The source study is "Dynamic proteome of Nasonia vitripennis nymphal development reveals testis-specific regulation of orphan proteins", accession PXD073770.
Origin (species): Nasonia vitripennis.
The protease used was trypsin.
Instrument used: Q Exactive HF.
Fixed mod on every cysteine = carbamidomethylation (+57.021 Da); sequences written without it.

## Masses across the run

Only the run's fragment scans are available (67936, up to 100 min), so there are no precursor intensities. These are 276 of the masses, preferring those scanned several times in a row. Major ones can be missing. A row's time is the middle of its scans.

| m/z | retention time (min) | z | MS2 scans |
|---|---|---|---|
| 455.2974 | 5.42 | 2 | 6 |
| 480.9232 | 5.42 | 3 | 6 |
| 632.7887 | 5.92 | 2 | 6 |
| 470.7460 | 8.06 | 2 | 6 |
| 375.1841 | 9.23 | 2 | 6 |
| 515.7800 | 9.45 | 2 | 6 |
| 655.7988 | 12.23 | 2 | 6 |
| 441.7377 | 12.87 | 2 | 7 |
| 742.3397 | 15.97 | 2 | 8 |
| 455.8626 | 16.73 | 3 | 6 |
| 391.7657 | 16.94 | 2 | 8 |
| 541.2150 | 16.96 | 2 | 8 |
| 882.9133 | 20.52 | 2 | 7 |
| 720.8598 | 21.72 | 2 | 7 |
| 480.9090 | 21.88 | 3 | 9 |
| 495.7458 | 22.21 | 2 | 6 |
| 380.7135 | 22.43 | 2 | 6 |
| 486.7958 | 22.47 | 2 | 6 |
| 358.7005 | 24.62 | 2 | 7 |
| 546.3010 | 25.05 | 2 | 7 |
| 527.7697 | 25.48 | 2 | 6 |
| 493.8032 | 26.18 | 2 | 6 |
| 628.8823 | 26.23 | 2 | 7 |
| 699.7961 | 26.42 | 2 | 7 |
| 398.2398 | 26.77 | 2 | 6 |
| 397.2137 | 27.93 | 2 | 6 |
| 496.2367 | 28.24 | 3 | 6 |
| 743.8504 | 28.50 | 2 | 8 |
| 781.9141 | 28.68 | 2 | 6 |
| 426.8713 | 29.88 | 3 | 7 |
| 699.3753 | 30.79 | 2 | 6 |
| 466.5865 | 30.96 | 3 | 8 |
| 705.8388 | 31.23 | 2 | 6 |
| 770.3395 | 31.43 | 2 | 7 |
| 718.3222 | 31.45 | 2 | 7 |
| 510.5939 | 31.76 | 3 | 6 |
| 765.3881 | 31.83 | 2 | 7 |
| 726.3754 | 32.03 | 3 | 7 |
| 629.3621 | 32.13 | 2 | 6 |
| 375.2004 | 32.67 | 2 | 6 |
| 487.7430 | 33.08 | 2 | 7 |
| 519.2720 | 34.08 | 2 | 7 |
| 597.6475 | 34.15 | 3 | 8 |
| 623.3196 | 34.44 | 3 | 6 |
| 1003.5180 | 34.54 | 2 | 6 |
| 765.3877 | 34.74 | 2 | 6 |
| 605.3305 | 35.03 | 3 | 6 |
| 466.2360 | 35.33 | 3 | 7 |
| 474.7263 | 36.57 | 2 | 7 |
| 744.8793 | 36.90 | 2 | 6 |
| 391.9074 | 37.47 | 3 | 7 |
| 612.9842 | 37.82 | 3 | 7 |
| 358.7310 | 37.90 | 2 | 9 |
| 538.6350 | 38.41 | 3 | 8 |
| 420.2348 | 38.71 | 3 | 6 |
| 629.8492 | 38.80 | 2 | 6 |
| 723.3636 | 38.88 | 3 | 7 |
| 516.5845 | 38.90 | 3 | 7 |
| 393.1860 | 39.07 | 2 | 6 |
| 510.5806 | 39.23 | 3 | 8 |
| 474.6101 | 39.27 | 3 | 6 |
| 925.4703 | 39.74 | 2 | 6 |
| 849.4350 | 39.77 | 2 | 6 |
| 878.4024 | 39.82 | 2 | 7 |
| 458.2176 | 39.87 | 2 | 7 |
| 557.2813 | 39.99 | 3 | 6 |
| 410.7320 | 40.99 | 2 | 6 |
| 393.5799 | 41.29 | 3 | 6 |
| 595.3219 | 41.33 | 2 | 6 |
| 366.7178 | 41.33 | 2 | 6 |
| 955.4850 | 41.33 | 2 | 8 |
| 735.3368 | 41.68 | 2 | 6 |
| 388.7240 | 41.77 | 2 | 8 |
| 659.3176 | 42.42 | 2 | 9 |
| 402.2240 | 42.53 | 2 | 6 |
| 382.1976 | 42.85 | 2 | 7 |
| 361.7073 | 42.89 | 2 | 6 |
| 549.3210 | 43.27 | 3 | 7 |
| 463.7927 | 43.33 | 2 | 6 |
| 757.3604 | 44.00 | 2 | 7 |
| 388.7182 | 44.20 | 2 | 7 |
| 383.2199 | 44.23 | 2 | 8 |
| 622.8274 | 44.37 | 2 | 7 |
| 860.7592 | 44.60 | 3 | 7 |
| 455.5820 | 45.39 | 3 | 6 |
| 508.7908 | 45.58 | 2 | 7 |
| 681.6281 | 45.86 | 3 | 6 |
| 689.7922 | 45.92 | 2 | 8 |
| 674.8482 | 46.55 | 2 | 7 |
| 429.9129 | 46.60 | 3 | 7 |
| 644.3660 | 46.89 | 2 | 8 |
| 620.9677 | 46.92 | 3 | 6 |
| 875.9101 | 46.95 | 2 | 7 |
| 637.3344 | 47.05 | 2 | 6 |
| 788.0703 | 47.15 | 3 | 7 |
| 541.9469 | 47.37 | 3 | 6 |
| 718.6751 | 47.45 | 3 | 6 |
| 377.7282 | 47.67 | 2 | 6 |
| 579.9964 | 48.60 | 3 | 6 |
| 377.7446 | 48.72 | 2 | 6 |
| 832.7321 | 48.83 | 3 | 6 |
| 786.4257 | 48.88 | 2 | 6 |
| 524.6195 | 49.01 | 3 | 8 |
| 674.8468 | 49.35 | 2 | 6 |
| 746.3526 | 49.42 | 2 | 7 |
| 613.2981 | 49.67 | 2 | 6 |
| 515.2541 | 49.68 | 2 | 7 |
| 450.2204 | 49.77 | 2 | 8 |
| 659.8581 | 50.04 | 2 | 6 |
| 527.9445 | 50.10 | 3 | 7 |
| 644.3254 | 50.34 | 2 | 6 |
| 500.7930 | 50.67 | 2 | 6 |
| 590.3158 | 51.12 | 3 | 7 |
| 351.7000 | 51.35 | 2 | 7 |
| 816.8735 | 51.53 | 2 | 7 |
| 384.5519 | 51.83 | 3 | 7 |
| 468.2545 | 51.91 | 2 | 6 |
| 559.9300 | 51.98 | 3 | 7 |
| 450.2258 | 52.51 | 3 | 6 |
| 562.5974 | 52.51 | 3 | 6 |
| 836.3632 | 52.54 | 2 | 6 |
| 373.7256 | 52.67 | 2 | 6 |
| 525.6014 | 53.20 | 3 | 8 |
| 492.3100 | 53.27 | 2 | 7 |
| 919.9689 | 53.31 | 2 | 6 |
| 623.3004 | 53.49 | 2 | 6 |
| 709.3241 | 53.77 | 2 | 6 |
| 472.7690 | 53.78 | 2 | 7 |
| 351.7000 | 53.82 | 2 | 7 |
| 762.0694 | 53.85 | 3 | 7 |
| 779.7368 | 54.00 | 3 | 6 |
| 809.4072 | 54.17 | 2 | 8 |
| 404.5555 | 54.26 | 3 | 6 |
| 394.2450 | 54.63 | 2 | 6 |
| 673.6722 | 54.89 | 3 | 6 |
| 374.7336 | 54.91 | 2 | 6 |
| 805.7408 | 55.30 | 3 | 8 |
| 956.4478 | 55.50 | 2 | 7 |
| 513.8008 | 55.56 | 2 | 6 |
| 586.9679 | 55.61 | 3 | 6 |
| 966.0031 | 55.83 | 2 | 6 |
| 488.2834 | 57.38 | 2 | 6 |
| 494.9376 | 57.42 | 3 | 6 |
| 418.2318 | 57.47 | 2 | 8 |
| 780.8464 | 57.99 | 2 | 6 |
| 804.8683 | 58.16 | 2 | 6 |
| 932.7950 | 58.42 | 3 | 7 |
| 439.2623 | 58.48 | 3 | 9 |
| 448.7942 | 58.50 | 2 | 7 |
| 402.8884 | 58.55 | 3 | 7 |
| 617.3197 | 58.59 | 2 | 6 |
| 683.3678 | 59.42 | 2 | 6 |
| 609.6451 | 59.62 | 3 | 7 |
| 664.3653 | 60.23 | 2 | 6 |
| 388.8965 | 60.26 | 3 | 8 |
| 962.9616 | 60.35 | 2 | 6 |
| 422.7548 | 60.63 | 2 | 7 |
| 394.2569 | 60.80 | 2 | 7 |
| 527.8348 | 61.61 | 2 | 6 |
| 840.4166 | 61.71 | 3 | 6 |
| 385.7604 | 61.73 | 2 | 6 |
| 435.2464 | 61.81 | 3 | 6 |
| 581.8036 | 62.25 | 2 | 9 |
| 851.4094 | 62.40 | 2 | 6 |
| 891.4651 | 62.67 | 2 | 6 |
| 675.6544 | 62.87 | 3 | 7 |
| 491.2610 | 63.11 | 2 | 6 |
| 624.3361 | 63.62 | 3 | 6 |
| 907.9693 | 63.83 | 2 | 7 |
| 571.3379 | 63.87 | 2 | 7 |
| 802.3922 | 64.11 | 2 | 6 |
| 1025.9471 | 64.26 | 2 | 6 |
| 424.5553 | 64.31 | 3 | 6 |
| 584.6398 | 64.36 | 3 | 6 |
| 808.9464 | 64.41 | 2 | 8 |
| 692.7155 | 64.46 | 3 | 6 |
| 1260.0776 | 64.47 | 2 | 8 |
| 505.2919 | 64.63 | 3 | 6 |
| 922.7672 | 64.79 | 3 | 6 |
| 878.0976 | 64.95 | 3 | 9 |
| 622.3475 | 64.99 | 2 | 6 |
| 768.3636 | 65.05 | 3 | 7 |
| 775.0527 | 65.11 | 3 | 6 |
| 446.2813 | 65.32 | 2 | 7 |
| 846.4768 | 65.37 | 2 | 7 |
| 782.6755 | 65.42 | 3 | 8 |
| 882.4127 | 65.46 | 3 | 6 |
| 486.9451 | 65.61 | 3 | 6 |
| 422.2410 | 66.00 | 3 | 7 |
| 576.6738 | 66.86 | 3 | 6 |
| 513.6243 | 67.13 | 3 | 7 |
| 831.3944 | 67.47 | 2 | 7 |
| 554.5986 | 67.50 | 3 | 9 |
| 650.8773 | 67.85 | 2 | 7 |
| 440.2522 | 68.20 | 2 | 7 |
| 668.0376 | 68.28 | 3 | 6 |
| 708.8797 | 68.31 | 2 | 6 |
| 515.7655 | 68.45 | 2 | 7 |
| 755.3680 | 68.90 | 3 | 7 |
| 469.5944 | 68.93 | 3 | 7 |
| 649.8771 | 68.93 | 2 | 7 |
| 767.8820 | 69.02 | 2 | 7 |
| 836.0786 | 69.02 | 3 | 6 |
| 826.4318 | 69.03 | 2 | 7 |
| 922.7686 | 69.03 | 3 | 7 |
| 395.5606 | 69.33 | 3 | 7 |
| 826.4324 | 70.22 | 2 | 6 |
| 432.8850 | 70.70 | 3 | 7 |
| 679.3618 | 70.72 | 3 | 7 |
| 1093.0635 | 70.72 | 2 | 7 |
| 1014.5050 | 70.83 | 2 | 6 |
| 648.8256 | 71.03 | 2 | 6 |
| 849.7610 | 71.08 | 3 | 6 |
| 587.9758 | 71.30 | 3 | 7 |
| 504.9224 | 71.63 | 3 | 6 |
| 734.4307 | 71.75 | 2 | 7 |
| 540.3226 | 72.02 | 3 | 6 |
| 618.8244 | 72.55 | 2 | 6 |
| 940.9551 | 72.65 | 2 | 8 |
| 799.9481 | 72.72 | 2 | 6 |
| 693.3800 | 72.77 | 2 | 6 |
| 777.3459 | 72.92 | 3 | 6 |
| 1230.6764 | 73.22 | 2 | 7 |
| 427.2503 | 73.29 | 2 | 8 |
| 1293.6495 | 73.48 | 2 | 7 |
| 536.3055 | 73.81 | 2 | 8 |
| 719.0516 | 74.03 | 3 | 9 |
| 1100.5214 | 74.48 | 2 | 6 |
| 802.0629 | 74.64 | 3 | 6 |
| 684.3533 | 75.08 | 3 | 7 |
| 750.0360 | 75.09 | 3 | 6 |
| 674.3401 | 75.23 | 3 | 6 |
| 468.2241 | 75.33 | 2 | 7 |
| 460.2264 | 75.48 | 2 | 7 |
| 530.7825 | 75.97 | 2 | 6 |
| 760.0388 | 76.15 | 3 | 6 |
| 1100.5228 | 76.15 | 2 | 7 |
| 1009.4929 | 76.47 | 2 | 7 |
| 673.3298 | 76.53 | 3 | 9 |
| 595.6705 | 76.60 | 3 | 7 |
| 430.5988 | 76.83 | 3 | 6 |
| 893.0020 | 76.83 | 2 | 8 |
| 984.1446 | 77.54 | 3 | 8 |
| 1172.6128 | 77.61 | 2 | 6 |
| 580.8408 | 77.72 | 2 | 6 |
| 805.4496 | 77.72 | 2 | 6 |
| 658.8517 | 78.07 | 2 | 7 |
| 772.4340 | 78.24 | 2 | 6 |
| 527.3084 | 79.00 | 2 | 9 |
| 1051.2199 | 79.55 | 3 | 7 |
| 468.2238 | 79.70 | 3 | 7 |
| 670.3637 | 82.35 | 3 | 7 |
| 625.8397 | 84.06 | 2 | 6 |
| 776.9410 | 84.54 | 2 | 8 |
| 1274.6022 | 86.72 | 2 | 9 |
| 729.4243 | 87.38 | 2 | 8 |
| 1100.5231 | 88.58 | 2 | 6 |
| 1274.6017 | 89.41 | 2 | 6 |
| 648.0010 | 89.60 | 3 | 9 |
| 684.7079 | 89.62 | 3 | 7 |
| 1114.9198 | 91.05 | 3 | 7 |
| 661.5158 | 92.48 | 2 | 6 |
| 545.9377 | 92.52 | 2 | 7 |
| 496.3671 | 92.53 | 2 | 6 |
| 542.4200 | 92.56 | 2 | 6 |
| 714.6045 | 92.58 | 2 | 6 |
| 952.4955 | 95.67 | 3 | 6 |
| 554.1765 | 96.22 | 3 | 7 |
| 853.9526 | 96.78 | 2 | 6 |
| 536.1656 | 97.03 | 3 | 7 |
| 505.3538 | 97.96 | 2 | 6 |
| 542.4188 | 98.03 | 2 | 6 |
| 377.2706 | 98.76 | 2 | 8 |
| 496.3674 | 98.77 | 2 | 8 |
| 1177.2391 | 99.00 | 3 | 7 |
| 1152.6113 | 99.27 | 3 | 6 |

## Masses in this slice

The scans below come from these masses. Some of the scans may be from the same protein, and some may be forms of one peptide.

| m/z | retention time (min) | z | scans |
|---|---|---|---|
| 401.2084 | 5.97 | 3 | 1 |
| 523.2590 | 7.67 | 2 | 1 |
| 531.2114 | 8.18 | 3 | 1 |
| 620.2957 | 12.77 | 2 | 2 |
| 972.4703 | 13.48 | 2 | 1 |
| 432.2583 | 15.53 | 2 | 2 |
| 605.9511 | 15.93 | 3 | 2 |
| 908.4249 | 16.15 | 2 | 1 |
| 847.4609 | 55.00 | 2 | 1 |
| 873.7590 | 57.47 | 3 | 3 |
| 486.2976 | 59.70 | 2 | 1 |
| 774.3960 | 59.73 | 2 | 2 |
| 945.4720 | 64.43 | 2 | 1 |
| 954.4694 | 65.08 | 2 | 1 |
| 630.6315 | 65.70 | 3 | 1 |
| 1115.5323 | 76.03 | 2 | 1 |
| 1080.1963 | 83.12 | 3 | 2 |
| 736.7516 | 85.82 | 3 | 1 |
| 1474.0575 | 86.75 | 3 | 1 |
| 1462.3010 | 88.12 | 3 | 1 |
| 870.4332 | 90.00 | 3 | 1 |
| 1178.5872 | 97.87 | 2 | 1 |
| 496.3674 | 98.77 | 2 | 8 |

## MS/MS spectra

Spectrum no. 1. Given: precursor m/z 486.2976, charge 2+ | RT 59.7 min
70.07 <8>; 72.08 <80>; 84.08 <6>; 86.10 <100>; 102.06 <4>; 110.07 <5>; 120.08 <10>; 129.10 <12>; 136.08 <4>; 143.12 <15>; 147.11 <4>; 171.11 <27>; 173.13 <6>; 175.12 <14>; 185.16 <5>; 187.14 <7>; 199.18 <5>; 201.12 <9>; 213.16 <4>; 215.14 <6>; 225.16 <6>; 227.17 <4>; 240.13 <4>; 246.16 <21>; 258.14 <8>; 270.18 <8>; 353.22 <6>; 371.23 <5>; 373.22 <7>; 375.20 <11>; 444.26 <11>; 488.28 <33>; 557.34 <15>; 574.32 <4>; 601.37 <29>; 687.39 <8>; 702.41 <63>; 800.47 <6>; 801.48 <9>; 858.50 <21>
Annotation:
mz,ion
72.08,V immonium
86.10,L/I immonium
102.06,E immonium
143.12,a2
171.11,b2
173.13,int VT-28
175.12,y1
187.14,int TL-28
199.18,int LL-28
201.12,int VT
215.14,int TL
227.17,int LL
240.13,int GVT-18
246.16,y2
258.14,int GVT
270.18,b3
353.22,b4-18
371.23,b4
375.20,y3
488.28,y4
601.37,y5
702.41,y6
801.48,y7
858.50,y8
Best candidate: LGVTLLEAR (confidence 0.99)
From: N-acetyltransferase domain-containing protein (100680143, A0A7M7HAI8)
Probably co-isolated: KQYPLGLVLAPTR [z=3] - y3 373.22, y4 444.26, y5 557.34, b7 800.47

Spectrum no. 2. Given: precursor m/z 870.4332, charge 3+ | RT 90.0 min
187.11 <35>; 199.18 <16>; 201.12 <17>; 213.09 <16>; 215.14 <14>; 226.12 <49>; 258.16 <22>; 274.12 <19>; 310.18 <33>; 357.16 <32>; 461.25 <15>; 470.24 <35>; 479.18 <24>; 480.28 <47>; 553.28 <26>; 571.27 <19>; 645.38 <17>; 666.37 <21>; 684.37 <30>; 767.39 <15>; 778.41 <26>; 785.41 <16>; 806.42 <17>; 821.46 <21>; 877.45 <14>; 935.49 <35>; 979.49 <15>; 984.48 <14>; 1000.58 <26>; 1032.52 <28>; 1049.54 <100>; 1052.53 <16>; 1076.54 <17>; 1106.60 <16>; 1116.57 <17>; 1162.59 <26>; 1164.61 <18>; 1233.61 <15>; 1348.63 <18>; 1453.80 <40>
Annotation:
mz,ion
187.11,a2
310.18,y2
357.16,int PQM
470.24,int PQMI
479.18,int TFDD
480.28,y4
821.46,y7
935.49,y8
1032.52,y9-17
1049.54,y9
1076.54,y19-18^2
Best candidate: DVPQMITITFDDAINNNNIGLYK (confidence 0.60)
From: Chitin-binding type-2 domain-containing protein (100120933, A0A7M7QHH9), if the peptide is right

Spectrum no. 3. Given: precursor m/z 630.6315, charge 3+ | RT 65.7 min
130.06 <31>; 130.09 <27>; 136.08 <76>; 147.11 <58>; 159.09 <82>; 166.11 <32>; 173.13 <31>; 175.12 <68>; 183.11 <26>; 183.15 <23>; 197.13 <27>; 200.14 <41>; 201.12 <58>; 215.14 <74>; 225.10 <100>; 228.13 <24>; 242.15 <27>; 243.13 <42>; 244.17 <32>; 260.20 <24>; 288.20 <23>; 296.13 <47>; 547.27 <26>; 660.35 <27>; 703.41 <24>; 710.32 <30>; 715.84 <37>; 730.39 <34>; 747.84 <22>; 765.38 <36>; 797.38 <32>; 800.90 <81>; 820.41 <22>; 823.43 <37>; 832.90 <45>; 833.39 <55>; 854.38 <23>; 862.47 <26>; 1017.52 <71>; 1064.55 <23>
Annotation:
mz,ion
159.09,W immonium
166.11,y2^2
175.12,y1
225.10,b2
296.13,b3
710.32,b6
715.84,y11-64^2
747.84,y11^2
765.38,y12-64^2
797.38,y12^2
800.90,y13-64^2
832.90,y13^2
Best candidate: SHAVWEM[+15.9949]VMNELDRR as its M+1 isotope (confidence 0.45); SHAVWEMVM[+15.9949]NELDRR as its M+1 isotope (confidence 0.40)
From: Chitin-binding type-2 domain-containing protein (100120933, A0A7M7QHH9)

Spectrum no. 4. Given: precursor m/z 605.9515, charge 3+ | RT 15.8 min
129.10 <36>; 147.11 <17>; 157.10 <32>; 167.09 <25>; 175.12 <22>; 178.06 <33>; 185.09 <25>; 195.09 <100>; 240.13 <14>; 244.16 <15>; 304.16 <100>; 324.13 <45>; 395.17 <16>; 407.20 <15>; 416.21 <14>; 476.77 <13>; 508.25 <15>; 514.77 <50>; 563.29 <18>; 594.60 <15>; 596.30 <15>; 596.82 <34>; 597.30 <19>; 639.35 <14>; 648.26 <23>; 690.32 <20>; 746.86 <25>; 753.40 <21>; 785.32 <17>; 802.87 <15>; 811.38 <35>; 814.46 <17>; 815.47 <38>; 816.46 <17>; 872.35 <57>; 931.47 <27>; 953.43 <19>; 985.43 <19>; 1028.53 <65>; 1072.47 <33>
Annotation:
mz,ion
167.09,a2
175.12,y1
195.09,b2
304.16,y2
324.13,b3
407.20,b8-18^2
416.21,b8^2
508.25,b5
648.26,y5
690.32,y12^2
746.86,y13^2
785.32,y6
802.87,y14-17^2
811.38,y14^2
872.35,y7
985.43,y8
1072.47,y9
Best candidate: GHEIAVHSISHNDDER (confidence 0.99)
From: Chitin-binding type-2 domain-containing protein (100120933, A0A7M7QHH9)

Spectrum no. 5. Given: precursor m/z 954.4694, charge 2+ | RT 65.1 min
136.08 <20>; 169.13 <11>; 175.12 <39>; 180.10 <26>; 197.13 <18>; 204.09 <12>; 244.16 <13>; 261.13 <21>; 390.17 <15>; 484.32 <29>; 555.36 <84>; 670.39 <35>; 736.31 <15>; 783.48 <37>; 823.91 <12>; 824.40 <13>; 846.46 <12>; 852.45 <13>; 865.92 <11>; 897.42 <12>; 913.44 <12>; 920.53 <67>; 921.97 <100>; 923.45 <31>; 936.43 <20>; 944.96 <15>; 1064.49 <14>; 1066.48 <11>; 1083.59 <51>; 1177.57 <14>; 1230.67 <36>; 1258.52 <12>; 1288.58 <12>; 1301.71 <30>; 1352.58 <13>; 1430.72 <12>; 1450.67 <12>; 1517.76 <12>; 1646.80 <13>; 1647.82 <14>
Annotation: no assignments
Best candidate: no reliable match
Part of the spectrum fits: IM[+15.9949]ESEAFYHLDAPVIR [z=2] - y1 175.12, b2 261.13, b3 390.17, y4 484.32, y5 555.36, y6 670.39, y7 783.48, y8 920.53, y9 1083.59, y10 1230.67, y11 1301.71, b11 1352.58

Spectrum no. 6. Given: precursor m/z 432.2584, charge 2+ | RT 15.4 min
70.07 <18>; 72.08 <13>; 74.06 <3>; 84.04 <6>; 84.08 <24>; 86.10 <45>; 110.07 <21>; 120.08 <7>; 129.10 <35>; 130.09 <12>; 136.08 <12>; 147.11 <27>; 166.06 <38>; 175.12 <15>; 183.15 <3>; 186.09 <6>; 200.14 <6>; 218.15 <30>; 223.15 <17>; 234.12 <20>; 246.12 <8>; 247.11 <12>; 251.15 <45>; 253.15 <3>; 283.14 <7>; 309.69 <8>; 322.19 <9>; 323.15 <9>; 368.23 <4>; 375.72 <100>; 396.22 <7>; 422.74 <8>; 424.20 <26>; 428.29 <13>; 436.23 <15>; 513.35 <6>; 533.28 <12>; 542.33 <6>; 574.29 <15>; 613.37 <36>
Annotation:
mz,ion
70.07,P immonium
84.08,K-17 immonium
86.10,L/I immonium
110.07,H immonium
129.10,y1-18
130.09,y1-17
147.11,y1
186.09,int AN
200.14,y2-18
218.15,y2
223.15,a2
251.15,b2
283.14,int ANP
322.19,b3
323.15,int HAN
375.72,y7^2
396.22,int ANPI
428.29,y4
436.23,b4
533.28,b5
542.33,y5
613.37,y6
Best candidate: IHANPIAK (confidence 0.99)
From: AAA+ ATPase domain-containing protein (100117671, A0A7M7IML9)

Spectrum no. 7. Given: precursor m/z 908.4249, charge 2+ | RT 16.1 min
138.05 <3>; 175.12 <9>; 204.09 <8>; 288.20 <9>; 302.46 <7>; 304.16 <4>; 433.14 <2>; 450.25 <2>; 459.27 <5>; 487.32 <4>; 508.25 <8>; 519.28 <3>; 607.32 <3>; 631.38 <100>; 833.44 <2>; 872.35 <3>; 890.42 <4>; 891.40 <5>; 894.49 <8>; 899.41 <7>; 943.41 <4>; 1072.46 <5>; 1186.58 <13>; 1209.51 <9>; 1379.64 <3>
The same neutral mass as scan 4, at another charge and at about the same time. Recurring here: that scan's b5, y1, y2, y7 and y9.
Annotation:
mz,ion
175.12,y1
304.16,y2
508.25,b5
607.32,b6
872.35,y7
899.41,p-18^2
1072.46,y9
1209.51,y10
1379.64,y12
Best candidate: GHEIAVHSISHNDDER (confidence 0.90)
From: Chitin-binding type-2 domain-containing protein (100120933, A0A7M7QHH9)

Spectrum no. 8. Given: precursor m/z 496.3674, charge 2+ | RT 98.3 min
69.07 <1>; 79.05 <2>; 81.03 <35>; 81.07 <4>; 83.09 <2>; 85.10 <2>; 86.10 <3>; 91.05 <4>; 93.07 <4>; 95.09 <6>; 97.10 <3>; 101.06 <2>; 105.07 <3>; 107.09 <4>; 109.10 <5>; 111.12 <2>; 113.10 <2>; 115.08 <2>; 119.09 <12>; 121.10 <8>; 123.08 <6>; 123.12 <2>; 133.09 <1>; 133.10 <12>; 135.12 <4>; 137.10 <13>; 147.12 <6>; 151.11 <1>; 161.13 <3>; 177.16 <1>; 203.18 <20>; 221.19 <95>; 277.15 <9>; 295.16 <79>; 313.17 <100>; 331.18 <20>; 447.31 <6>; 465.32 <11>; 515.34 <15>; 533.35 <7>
Annotation: no assignments
Best candidate: not identified

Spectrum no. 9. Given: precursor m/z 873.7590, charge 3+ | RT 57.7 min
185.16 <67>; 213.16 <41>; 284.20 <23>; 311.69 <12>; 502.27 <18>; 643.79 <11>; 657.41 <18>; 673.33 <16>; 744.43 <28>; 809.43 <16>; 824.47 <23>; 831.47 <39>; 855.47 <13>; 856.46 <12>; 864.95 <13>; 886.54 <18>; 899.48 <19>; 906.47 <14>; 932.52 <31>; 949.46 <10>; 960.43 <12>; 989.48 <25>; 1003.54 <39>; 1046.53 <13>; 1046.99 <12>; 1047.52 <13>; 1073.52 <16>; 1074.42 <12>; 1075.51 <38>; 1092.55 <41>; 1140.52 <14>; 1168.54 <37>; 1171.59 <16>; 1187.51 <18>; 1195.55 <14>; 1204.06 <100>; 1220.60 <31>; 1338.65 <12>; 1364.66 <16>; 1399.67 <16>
Annotation:
mz,ion
185.16,a2
213.16,b2
284.20,b3
643.79,b12^2
657.41,y6
744.43,y7
831.47,y8
932.52,y9
989.48,y17^2
1046.99,y18^2
1075.51,y19^2
1092.55,y10
1168.54,y21^2
1187.51,b11
1195.55,y22-17^2
1204.06,y22^2
1220.60,y11
1399.67,b13
Best candidate: LVAGEGDNCRDVIQCTSSGLQAIR (confidence 0.99)
From: Chitin-binding type-2 domain-containing protein (100120933, A0A7M7QHH9)

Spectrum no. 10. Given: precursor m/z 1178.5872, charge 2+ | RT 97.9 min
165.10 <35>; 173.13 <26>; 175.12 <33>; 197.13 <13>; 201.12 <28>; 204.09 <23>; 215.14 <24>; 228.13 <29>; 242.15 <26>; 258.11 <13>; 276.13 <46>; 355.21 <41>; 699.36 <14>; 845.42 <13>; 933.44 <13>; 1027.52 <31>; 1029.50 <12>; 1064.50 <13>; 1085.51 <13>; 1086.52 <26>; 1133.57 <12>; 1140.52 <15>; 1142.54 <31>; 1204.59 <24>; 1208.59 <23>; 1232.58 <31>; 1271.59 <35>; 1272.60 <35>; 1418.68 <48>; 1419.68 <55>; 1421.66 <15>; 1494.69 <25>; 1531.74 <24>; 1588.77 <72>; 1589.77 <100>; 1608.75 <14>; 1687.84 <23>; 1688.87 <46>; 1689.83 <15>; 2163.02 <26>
Annotation: no assignments
Best candidate: not identified
Part of the spectrum fits: FQSSAVM[+15.9949]ALQEASEAYLVGLFEDTNLCAIHAK [z=3] - b2 276.13, y3 355.21, y6 699.36, y12 1418.68, y14 1588.77, y15 1687.84

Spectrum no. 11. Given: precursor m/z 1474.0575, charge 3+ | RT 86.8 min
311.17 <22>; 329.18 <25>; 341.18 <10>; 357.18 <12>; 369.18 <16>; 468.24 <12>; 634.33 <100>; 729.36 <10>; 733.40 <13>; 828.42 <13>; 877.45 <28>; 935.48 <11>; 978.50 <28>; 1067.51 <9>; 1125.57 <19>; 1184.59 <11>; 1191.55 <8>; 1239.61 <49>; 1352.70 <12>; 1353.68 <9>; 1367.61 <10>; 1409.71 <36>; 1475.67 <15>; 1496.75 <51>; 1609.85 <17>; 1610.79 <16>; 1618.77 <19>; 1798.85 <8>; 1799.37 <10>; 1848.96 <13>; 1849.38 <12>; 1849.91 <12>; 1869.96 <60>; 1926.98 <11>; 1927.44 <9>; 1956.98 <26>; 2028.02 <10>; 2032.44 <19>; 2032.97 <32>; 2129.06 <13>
Annotation: no assignments
Best candidate: not identified

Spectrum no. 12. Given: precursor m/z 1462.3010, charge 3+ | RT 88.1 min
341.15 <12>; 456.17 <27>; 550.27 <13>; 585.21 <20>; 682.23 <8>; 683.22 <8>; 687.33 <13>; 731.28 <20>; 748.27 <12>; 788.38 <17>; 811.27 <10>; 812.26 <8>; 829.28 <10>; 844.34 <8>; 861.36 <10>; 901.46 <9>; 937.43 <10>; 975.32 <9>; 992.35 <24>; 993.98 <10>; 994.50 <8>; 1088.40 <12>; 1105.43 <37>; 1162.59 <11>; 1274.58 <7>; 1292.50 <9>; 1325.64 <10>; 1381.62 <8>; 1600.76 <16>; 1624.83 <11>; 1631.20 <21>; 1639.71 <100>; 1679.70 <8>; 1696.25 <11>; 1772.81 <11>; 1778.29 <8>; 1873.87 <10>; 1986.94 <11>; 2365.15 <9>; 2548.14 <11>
Annotation:
mz,ion
341.15,int PEN
456.17,int DPEN
550.27,y4
585.21,b5
682.23,b6-18
683.22,b6-17
687.33,y5
748.27,int PENDEY
788.38,y6
811.27,b7-18
812.26,b7-17
829.28,b7
901.46,y7
937.43,y15^2
975.32,b8-17
992.35,b8
993.98,y16^2
1088.40,b9-17
1105.43,b9
1274.58,y21^2
1325.64,y10
1381.62,y23^2
1600.76,y12
1631.20,y28-17^2
1639.71,y28^2
1696.25,y29^2
1772.81,y14
1873.87,y15
1986.94,y16
2548.14,y21
Best candidate: EDPENDEYLPGCAMVDSCSNILTGDQFYNFLTHNFNR as its M+2 isotope (confidence 0.90)
From: Chitin-binding type-2 domain-containing protein (100120933, A0A7M7QHH9)

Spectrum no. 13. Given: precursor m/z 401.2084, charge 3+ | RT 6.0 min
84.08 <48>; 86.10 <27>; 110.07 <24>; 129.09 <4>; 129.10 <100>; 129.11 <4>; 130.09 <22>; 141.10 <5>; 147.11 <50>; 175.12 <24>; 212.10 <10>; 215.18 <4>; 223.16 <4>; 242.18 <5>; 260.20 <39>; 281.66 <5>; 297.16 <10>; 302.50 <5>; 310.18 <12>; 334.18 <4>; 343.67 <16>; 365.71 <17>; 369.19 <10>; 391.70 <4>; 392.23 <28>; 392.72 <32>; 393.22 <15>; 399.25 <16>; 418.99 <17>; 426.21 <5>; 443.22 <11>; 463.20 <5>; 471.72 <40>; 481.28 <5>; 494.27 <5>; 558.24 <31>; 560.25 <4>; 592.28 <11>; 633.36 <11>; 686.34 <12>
Annotation:
mz,ion
84.08,K-17 immonium
86.10,L/I immonium
129.10,y1-18
129.11,a1
130.09,y1-17
147.11,y1
242.18,y2-18
260.20,y2
297.16,b5-17^2
334.18,b6^2
399.25,b3
463.20,b8-17^2
471.72,b8^2
592.28,y5
Best candidate: RKNPNGCDIK (confidence 0.99)
From: Chitin-binding type-2 domain-containing protein (100120933, A0A7M7QHH9)

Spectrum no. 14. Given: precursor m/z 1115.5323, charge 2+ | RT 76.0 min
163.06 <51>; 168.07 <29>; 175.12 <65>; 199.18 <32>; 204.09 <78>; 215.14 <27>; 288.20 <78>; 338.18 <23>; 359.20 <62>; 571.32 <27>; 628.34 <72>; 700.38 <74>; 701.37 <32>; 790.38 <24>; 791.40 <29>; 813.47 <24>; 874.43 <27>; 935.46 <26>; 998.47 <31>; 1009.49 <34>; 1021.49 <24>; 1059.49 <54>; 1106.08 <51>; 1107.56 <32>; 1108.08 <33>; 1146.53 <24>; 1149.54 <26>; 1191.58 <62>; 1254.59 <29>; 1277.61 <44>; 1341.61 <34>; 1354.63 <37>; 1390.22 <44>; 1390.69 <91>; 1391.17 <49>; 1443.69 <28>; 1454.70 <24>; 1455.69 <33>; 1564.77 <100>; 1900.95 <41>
Annotation: no assignments
Best candidate: no peptide assigned

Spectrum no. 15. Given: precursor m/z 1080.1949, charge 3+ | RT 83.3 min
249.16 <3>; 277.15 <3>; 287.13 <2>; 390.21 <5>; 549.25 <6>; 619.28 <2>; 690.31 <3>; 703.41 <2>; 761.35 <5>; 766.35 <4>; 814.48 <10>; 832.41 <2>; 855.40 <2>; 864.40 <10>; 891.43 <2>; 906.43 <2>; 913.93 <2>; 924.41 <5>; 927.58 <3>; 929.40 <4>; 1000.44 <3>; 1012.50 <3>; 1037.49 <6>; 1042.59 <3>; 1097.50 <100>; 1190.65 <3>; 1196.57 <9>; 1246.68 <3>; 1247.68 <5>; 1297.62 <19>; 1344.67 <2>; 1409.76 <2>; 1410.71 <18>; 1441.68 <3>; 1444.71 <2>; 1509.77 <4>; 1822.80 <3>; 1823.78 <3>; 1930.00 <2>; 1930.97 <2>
Annotation: no assignments
Best candidate: unidentified
Part of the spectrum fits: M[+15.9949]KETAEAYLGMTVTNAVITVPAYFNDSQR [z=3] - y3 390.21, y5 619.28, y6 766.35, y8 1000.44, y9 1097.50, y10 1196.57, y11 1297.62, y12 1410.71, b13 1441.68, y13 1509.77

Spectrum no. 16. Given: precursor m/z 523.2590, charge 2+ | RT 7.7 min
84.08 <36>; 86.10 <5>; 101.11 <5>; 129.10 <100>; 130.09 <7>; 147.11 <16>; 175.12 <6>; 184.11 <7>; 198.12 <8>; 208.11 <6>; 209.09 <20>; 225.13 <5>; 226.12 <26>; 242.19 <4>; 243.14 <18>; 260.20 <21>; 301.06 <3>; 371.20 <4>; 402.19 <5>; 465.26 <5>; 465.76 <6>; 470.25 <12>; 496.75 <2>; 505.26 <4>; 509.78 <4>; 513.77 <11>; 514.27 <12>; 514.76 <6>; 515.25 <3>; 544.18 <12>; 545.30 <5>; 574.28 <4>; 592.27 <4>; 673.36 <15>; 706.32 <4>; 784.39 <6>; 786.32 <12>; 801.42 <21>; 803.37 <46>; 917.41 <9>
Relative to scan 13, the neutral mass is about 156.10 Da lighter. Shared peaks include scan 13's y1, y2 and y5. Moved by the same mass: scan 13's b3 to 243.14 (b2 here).
Annotation:
mz,ion
84.08,K-17 immonium
86.10,L/I immonium
101.11,a1
129.10,y1-18
130.09,y1-17
147.11,y1
225.13,b2-18
226.12,b2-17
242.19,y2-18
243.14,b2
260.20,y2
402.19,y7^2
544.18,int PNGCD
592.27,y5
706.32,y6
786.32,b7
803.37,y7
917.41,y8
Best candidate: KNPNGCDIK (confidence 0.99)
From: Chitin-binding type-2 domain-containing protein (100120933, A0A7M7QHH9)
Probably co-isolated: NKQQELQR [z=2] - y1 175.12, b3 371.20, y4 545.30, y5 673.36, y6 801.42

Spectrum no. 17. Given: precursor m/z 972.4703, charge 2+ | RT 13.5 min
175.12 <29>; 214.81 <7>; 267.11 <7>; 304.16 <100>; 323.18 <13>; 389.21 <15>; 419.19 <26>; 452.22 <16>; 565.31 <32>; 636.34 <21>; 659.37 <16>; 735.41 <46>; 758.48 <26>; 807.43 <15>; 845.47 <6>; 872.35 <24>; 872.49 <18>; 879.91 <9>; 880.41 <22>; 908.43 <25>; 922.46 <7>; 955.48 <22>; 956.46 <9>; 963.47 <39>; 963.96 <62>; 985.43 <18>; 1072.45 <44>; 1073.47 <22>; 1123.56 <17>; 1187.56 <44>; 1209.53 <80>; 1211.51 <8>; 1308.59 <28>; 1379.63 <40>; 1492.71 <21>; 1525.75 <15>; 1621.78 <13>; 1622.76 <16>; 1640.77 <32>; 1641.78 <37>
Compared with scan 7, the neutral mass is about 128.09 Da heavier. Recurring here: scan 7's y1, y2, y7, y10 and y12. Moved by the same mass: scan 7's b5 to 636.34 (b6 here), b6 to 735.41 (b7 here).
Annotation:
mz,ion
175.12,y1
267.11,int HE
304.16,y2
323.18,b3
419.19,y3
452.22,b4
565.31,b5
636.34,b6
735.41,b7
872.35,y7
879.91,y15^2
908.43,y16^2
963.47,p-18^2
963.96,p-17^2
985.43,y8
1209.53,y10
1308.59,y11
1379.63,y12
1492.71,y13
1525.75,b14
1622.76,b15-18
1640.77,b15
1641.78,b15 M+1
Best candidate: KGHEIAVHSISHNDDER (confidence 0.99)
From: Chitin-binding type-2 domain-containing protein (100120933, A0A7M7QHH9)

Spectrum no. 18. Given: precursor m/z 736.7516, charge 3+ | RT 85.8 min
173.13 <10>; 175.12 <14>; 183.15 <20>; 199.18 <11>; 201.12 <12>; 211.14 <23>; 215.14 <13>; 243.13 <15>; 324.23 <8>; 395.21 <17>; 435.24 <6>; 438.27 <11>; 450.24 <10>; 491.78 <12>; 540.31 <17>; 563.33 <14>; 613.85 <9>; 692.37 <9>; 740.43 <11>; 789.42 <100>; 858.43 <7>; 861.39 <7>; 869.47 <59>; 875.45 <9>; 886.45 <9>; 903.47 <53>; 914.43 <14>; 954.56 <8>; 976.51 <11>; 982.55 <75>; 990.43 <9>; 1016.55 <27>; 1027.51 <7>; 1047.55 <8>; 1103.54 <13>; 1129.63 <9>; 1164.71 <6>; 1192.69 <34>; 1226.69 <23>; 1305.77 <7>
Annotation:
mz,ion
175.12,y1
183.15,int LP-28
211.14,int LP
215.14,a2
243.13,b2
324.23,int LPL
395.21,y6^2
435.24,b7^2
438.27,int PLLN
450.24,y3
491.78,b8^2
540.31,b9^2
563.33,y4
613.85,y10^2
692.37,y5
740.43,b6
789.42,y6
869.47,b7
903.47,y7
954.56,a8
982.55,b8
1016.55,y8
1129.63,y9
1192.69,b10
1226.69,y10
1305.77,b11
Best candidate: ELREVIELPLLNPELFQR (confidence 0.98)
From: AAA+ ATPase domain-containing protein (100117671, A0A7M7IML9)

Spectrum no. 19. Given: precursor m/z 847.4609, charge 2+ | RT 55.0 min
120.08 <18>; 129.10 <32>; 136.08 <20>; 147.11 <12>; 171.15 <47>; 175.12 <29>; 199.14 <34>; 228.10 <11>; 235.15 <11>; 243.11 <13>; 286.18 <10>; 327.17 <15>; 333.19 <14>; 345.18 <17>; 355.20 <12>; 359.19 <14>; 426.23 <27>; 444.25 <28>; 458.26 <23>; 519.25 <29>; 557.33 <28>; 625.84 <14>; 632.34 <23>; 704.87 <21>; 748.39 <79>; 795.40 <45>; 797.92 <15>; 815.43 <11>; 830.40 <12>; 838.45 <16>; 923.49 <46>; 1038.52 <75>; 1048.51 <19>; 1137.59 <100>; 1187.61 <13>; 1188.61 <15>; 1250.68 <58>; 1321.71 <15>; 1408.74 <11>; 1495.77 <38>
Annotation:
mz,ion
136.08,Y immonium
171.15,a2
175.12,y1
199.14,b2
286.18,b3
333.19,y3
345.18,int VSSA
355.20,b4-18
359.19,int SSAI
426.23,b5-18
444.25,b5
519.25,y5
557.33,b6
625.84,y11^2
632.34,y6
704.87,y13^2
748.39,y14^2
795.40,y7
797.92,y15^2
838.45,p-18^2
923.49,y8
1038.52,y9
1137.59,y10
1250.68,y11
1321.71,y12
1408.74,y13
1495.77,y14
Best candidate: VVSSAIVDKYIGESAR (confidence 0.99)
From: AAA+ ATPase domain-containing protein (100117671, A0A7M7IML9)

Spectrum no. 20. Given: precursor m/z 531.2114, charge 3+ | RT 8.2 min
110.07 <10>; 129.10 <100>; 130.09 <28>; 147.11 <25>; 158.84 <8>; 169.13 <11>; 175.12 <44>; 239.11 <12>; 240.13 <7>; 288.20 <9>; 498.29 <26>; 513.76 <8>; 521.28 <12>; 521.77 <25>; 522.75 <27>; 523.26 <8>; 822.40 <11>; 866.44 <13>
Annotation: no assignments
Best candidate: not identified

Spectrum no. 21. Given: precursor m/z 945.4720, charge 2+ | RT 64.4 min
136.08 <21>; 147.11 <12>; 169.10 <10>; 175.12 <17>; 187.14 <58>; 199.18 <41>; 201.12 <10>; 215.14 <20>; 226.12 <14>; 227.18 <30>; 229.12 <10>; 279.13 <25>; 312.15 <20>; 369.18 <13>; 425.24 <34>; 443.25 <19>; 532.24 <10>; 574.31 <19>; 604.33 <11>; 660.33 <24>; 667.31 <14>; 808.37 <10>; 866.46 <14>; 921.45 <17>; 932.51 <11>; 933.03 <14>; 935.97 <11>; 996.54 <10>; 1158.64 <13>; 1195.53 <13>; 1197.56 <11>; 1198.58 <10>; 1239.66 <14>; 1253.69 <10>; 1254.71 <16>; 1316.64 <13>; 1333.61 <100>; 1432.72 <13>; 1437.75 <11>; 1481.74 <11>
Annotation:
mz,ion
147.11,y1
199.18,a2
227.18,b2
425.24,b4-18
443.25,b4
667.31,y12^2
808.37,y7
921.45,y8
935.97,p-18^2
1333.61,y12
Best candidate: LIESLPEDAIQESTSEK as its M+1 isotope (confidence 0.90)
From: ubiquitinyl hydrolase 1 (A0A7M7GEX7)

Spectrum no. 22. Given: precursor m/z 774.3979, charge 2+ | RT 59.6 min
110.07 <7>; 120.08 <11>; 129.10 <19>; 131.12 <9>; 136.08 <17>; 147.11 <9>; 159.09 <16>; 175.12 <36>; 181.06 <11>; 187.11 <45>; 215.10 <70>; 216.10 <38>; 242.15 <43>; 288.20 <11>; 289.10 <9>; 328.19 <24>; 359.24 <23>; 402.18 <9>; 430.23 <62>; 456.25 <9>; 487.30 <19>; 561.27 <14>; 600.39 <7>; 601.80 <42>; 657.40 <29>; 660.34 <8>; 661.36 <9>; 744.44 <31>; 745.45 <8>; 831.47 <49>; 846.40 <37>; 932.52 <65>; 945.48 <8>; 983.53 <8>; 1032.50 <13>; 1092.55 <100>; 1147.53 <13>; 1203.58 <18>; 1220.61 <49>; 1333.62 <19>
Relative to scan 9, the neutral mass is about 1071.47 Da lighter. The peaks in common include scan 9's y6, y7, y8, y9, y10 and y11.
Annotation:
mz,ion
175.12,y1
187.11,a2
215.10,b2
242.15,int IQ
288.20,y2
289.10,int QC
328.19,b3
359.24,y3
456.25,b4
487.30,y4
600.39,y5
601.80,y11-18^2
657.40,y6
744.44,y7
831.47,y8
932.52,y9
1092.55,y10
1203.58,y11-17
1220.61,y11
Best candidate: DVIQCTSSGLQAIR (confidence 0.99)
From: Chitin-binding type-2 domain-containing protein (100120933, A0A7M7QHH9)
Probably co-isolated: SQWDSVGEVMPGEK [z=2] - y1 147.11, b2 216.10, b3 402.18, y4 430.23, y5 561.27, y6 660.34, y8 846.40, y9 945.48, y10 1032.50, y11 1147.53

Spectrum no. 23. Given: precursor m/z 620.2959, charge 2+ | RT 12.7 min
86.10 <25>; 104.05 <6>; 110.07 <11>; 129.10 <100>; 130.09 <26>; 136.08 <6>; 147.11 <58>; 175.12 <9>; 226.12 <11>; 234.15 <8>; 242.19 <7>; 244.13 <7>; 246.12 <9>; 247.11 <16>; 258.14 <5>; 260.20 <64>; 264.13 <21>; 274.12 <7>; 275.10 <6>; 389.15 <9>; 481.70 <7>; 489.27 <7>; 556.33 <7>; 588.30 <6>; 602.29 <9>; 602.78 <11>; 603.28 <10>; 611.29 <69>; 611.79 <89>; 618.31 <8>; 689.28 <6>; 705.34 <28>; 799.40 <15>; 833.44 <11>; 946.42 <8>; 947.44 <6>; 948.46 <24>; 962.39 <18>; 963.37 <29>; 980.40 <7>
Annotation:
mz,ion
86.10,L/I immonium
129.10,y1-18
130.09,y1-17
136.08,Y immonium
147.11,y1
242.19,y2-18
244.13,int DK
260.20,y2
264.13,a2
274.12,b2-18
275.10,b2-17
389.15,b3-18
481.70,b8-18^2
489.27,y4
611.29,p-18^2
611.79,p-17^2
618.31,y5
705.34,y6
833.44,y7
948.46,y8
962.39,b8-18
963.37,b8-17
980.40,b8
Best candidate: QYDKSENDLK (confidence 0.99)
From: AAA+ ATPase domain-containing protein (100117671, A0A7M7IML9)

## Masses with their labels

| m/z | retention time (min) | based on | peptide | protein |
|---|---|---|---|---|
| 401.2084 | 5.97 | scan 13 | RKNPNGCDIK | Chitin-binding type-2 domain-containing protein (A0A7M7QHH9) |
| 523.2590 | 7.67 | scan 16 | KNPNGCDIK | Chitin-binding type-2 domain-containing protein (A0A7M7QHH9) |
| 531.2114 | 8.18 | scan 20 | not assigned | - |
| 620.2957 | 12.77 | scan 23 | QYDKSENDLK | AAA+ ATPase domain-containing protein (A0A7M7IML9) |
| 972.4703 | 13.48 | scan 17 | KGHEIAVHSISHNDDER | Chitin-binding type-2 domain-containing protein (A0A7M7QHH9) |
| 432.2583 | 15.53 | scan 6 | IHANPIAK | AAA+ ATPase domain-containing protein (A0A7M7IML9) |
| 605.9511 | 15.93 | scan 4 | GHEIAVHSISHNDDER | Chitin-binding type-2 domain-containing protein (A0A7M7QHH9) |
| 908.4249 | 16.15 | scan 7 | GHEIAVHSISHNDDER | Chitin-binding type-2 domain-containing protein (A0A7M7QHH9) |
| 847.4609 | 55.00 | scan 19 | VVSSAIVDKYIGESAR | AAA+ ATPase domain-containing protein (A0A7M7IML9) |
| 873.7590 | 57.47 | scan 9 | LVAGEGDNCRDVIQCTSSGLQAIR | Chitin-binding type-2 domain-containing protein (A0A7M7QHH9) |
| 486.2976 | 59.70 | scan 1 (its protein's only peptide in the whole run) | LGVTLLEAR | N-acetyltransferase domain-containing protein (A0A7M7HAI8) (rests on one peptide) |
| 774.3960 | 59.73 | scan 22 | DVIQCTSSGLQAIR | Chitin-binding type-2 domain-containing protein (A0A7M7QHH9) |
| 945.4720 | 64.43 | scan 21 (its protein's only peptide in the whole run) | LIESLPEDAIQESTSEK as its M+1 isotope | ubiquitinyl hydrolase 1 (A0A7M7GEX7) (rests on one peptide) |
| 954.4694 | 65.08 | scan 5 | not assigned | - |
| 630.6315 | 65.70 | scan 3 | SHAVWEM[+15.9949]VMNELDRR as its M+1 isotope (site uncertain) | Chitin-binding type-2 domain-containing protein (A0A7M7QHH9) |
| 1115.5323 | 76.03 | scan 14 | not assigned | - |
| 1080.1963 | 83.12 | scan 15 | not assigned | - |
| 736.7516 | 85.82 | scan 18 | ELREVIELPLLNPELFQR | AAA+ ATPase domain-containing protein (A0A7M7IML9) |
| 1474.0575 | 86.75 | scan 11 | not assigned | - |
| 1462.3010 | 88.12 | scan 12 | EDPENDEYLPGCAMVDSCSNILTGDQFYNFLTHNFNR as its M+2 isotope | Chitin-binding type-2 domain-containing protein (A0A7M7QHH9) |
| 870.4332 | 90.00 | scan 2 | DVPQMITITFDDAINNNNIGLYK (uncertain) | Chitin-binding type-2 domain-containing protein (A0A7M7QHH9), if the peptide is right |
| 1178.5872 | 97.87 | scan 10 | not assigned | - |
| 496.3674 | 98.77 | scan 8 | not assigned | - |

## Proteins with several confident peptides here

- Scans 3, 4, 7, 9, 12, 13, 16, 17 and 22: 8 peptides of Chitin-binding type-2 domain-containing protein (100120933, A0A7M7QHH9). These scans cover residues 58-81, 226-235, 256-272 and 367-418 of its 541 residues. Scan 2 may belong here too.
- Scans 6, 18, 19 and 23: 4 peptides of AAA+ ATPase domain-containing protein (100117671, A0A7M7IML9). These scans cover residues 43-52, 148-165, 202-217 and 319-326 of its 393 residues.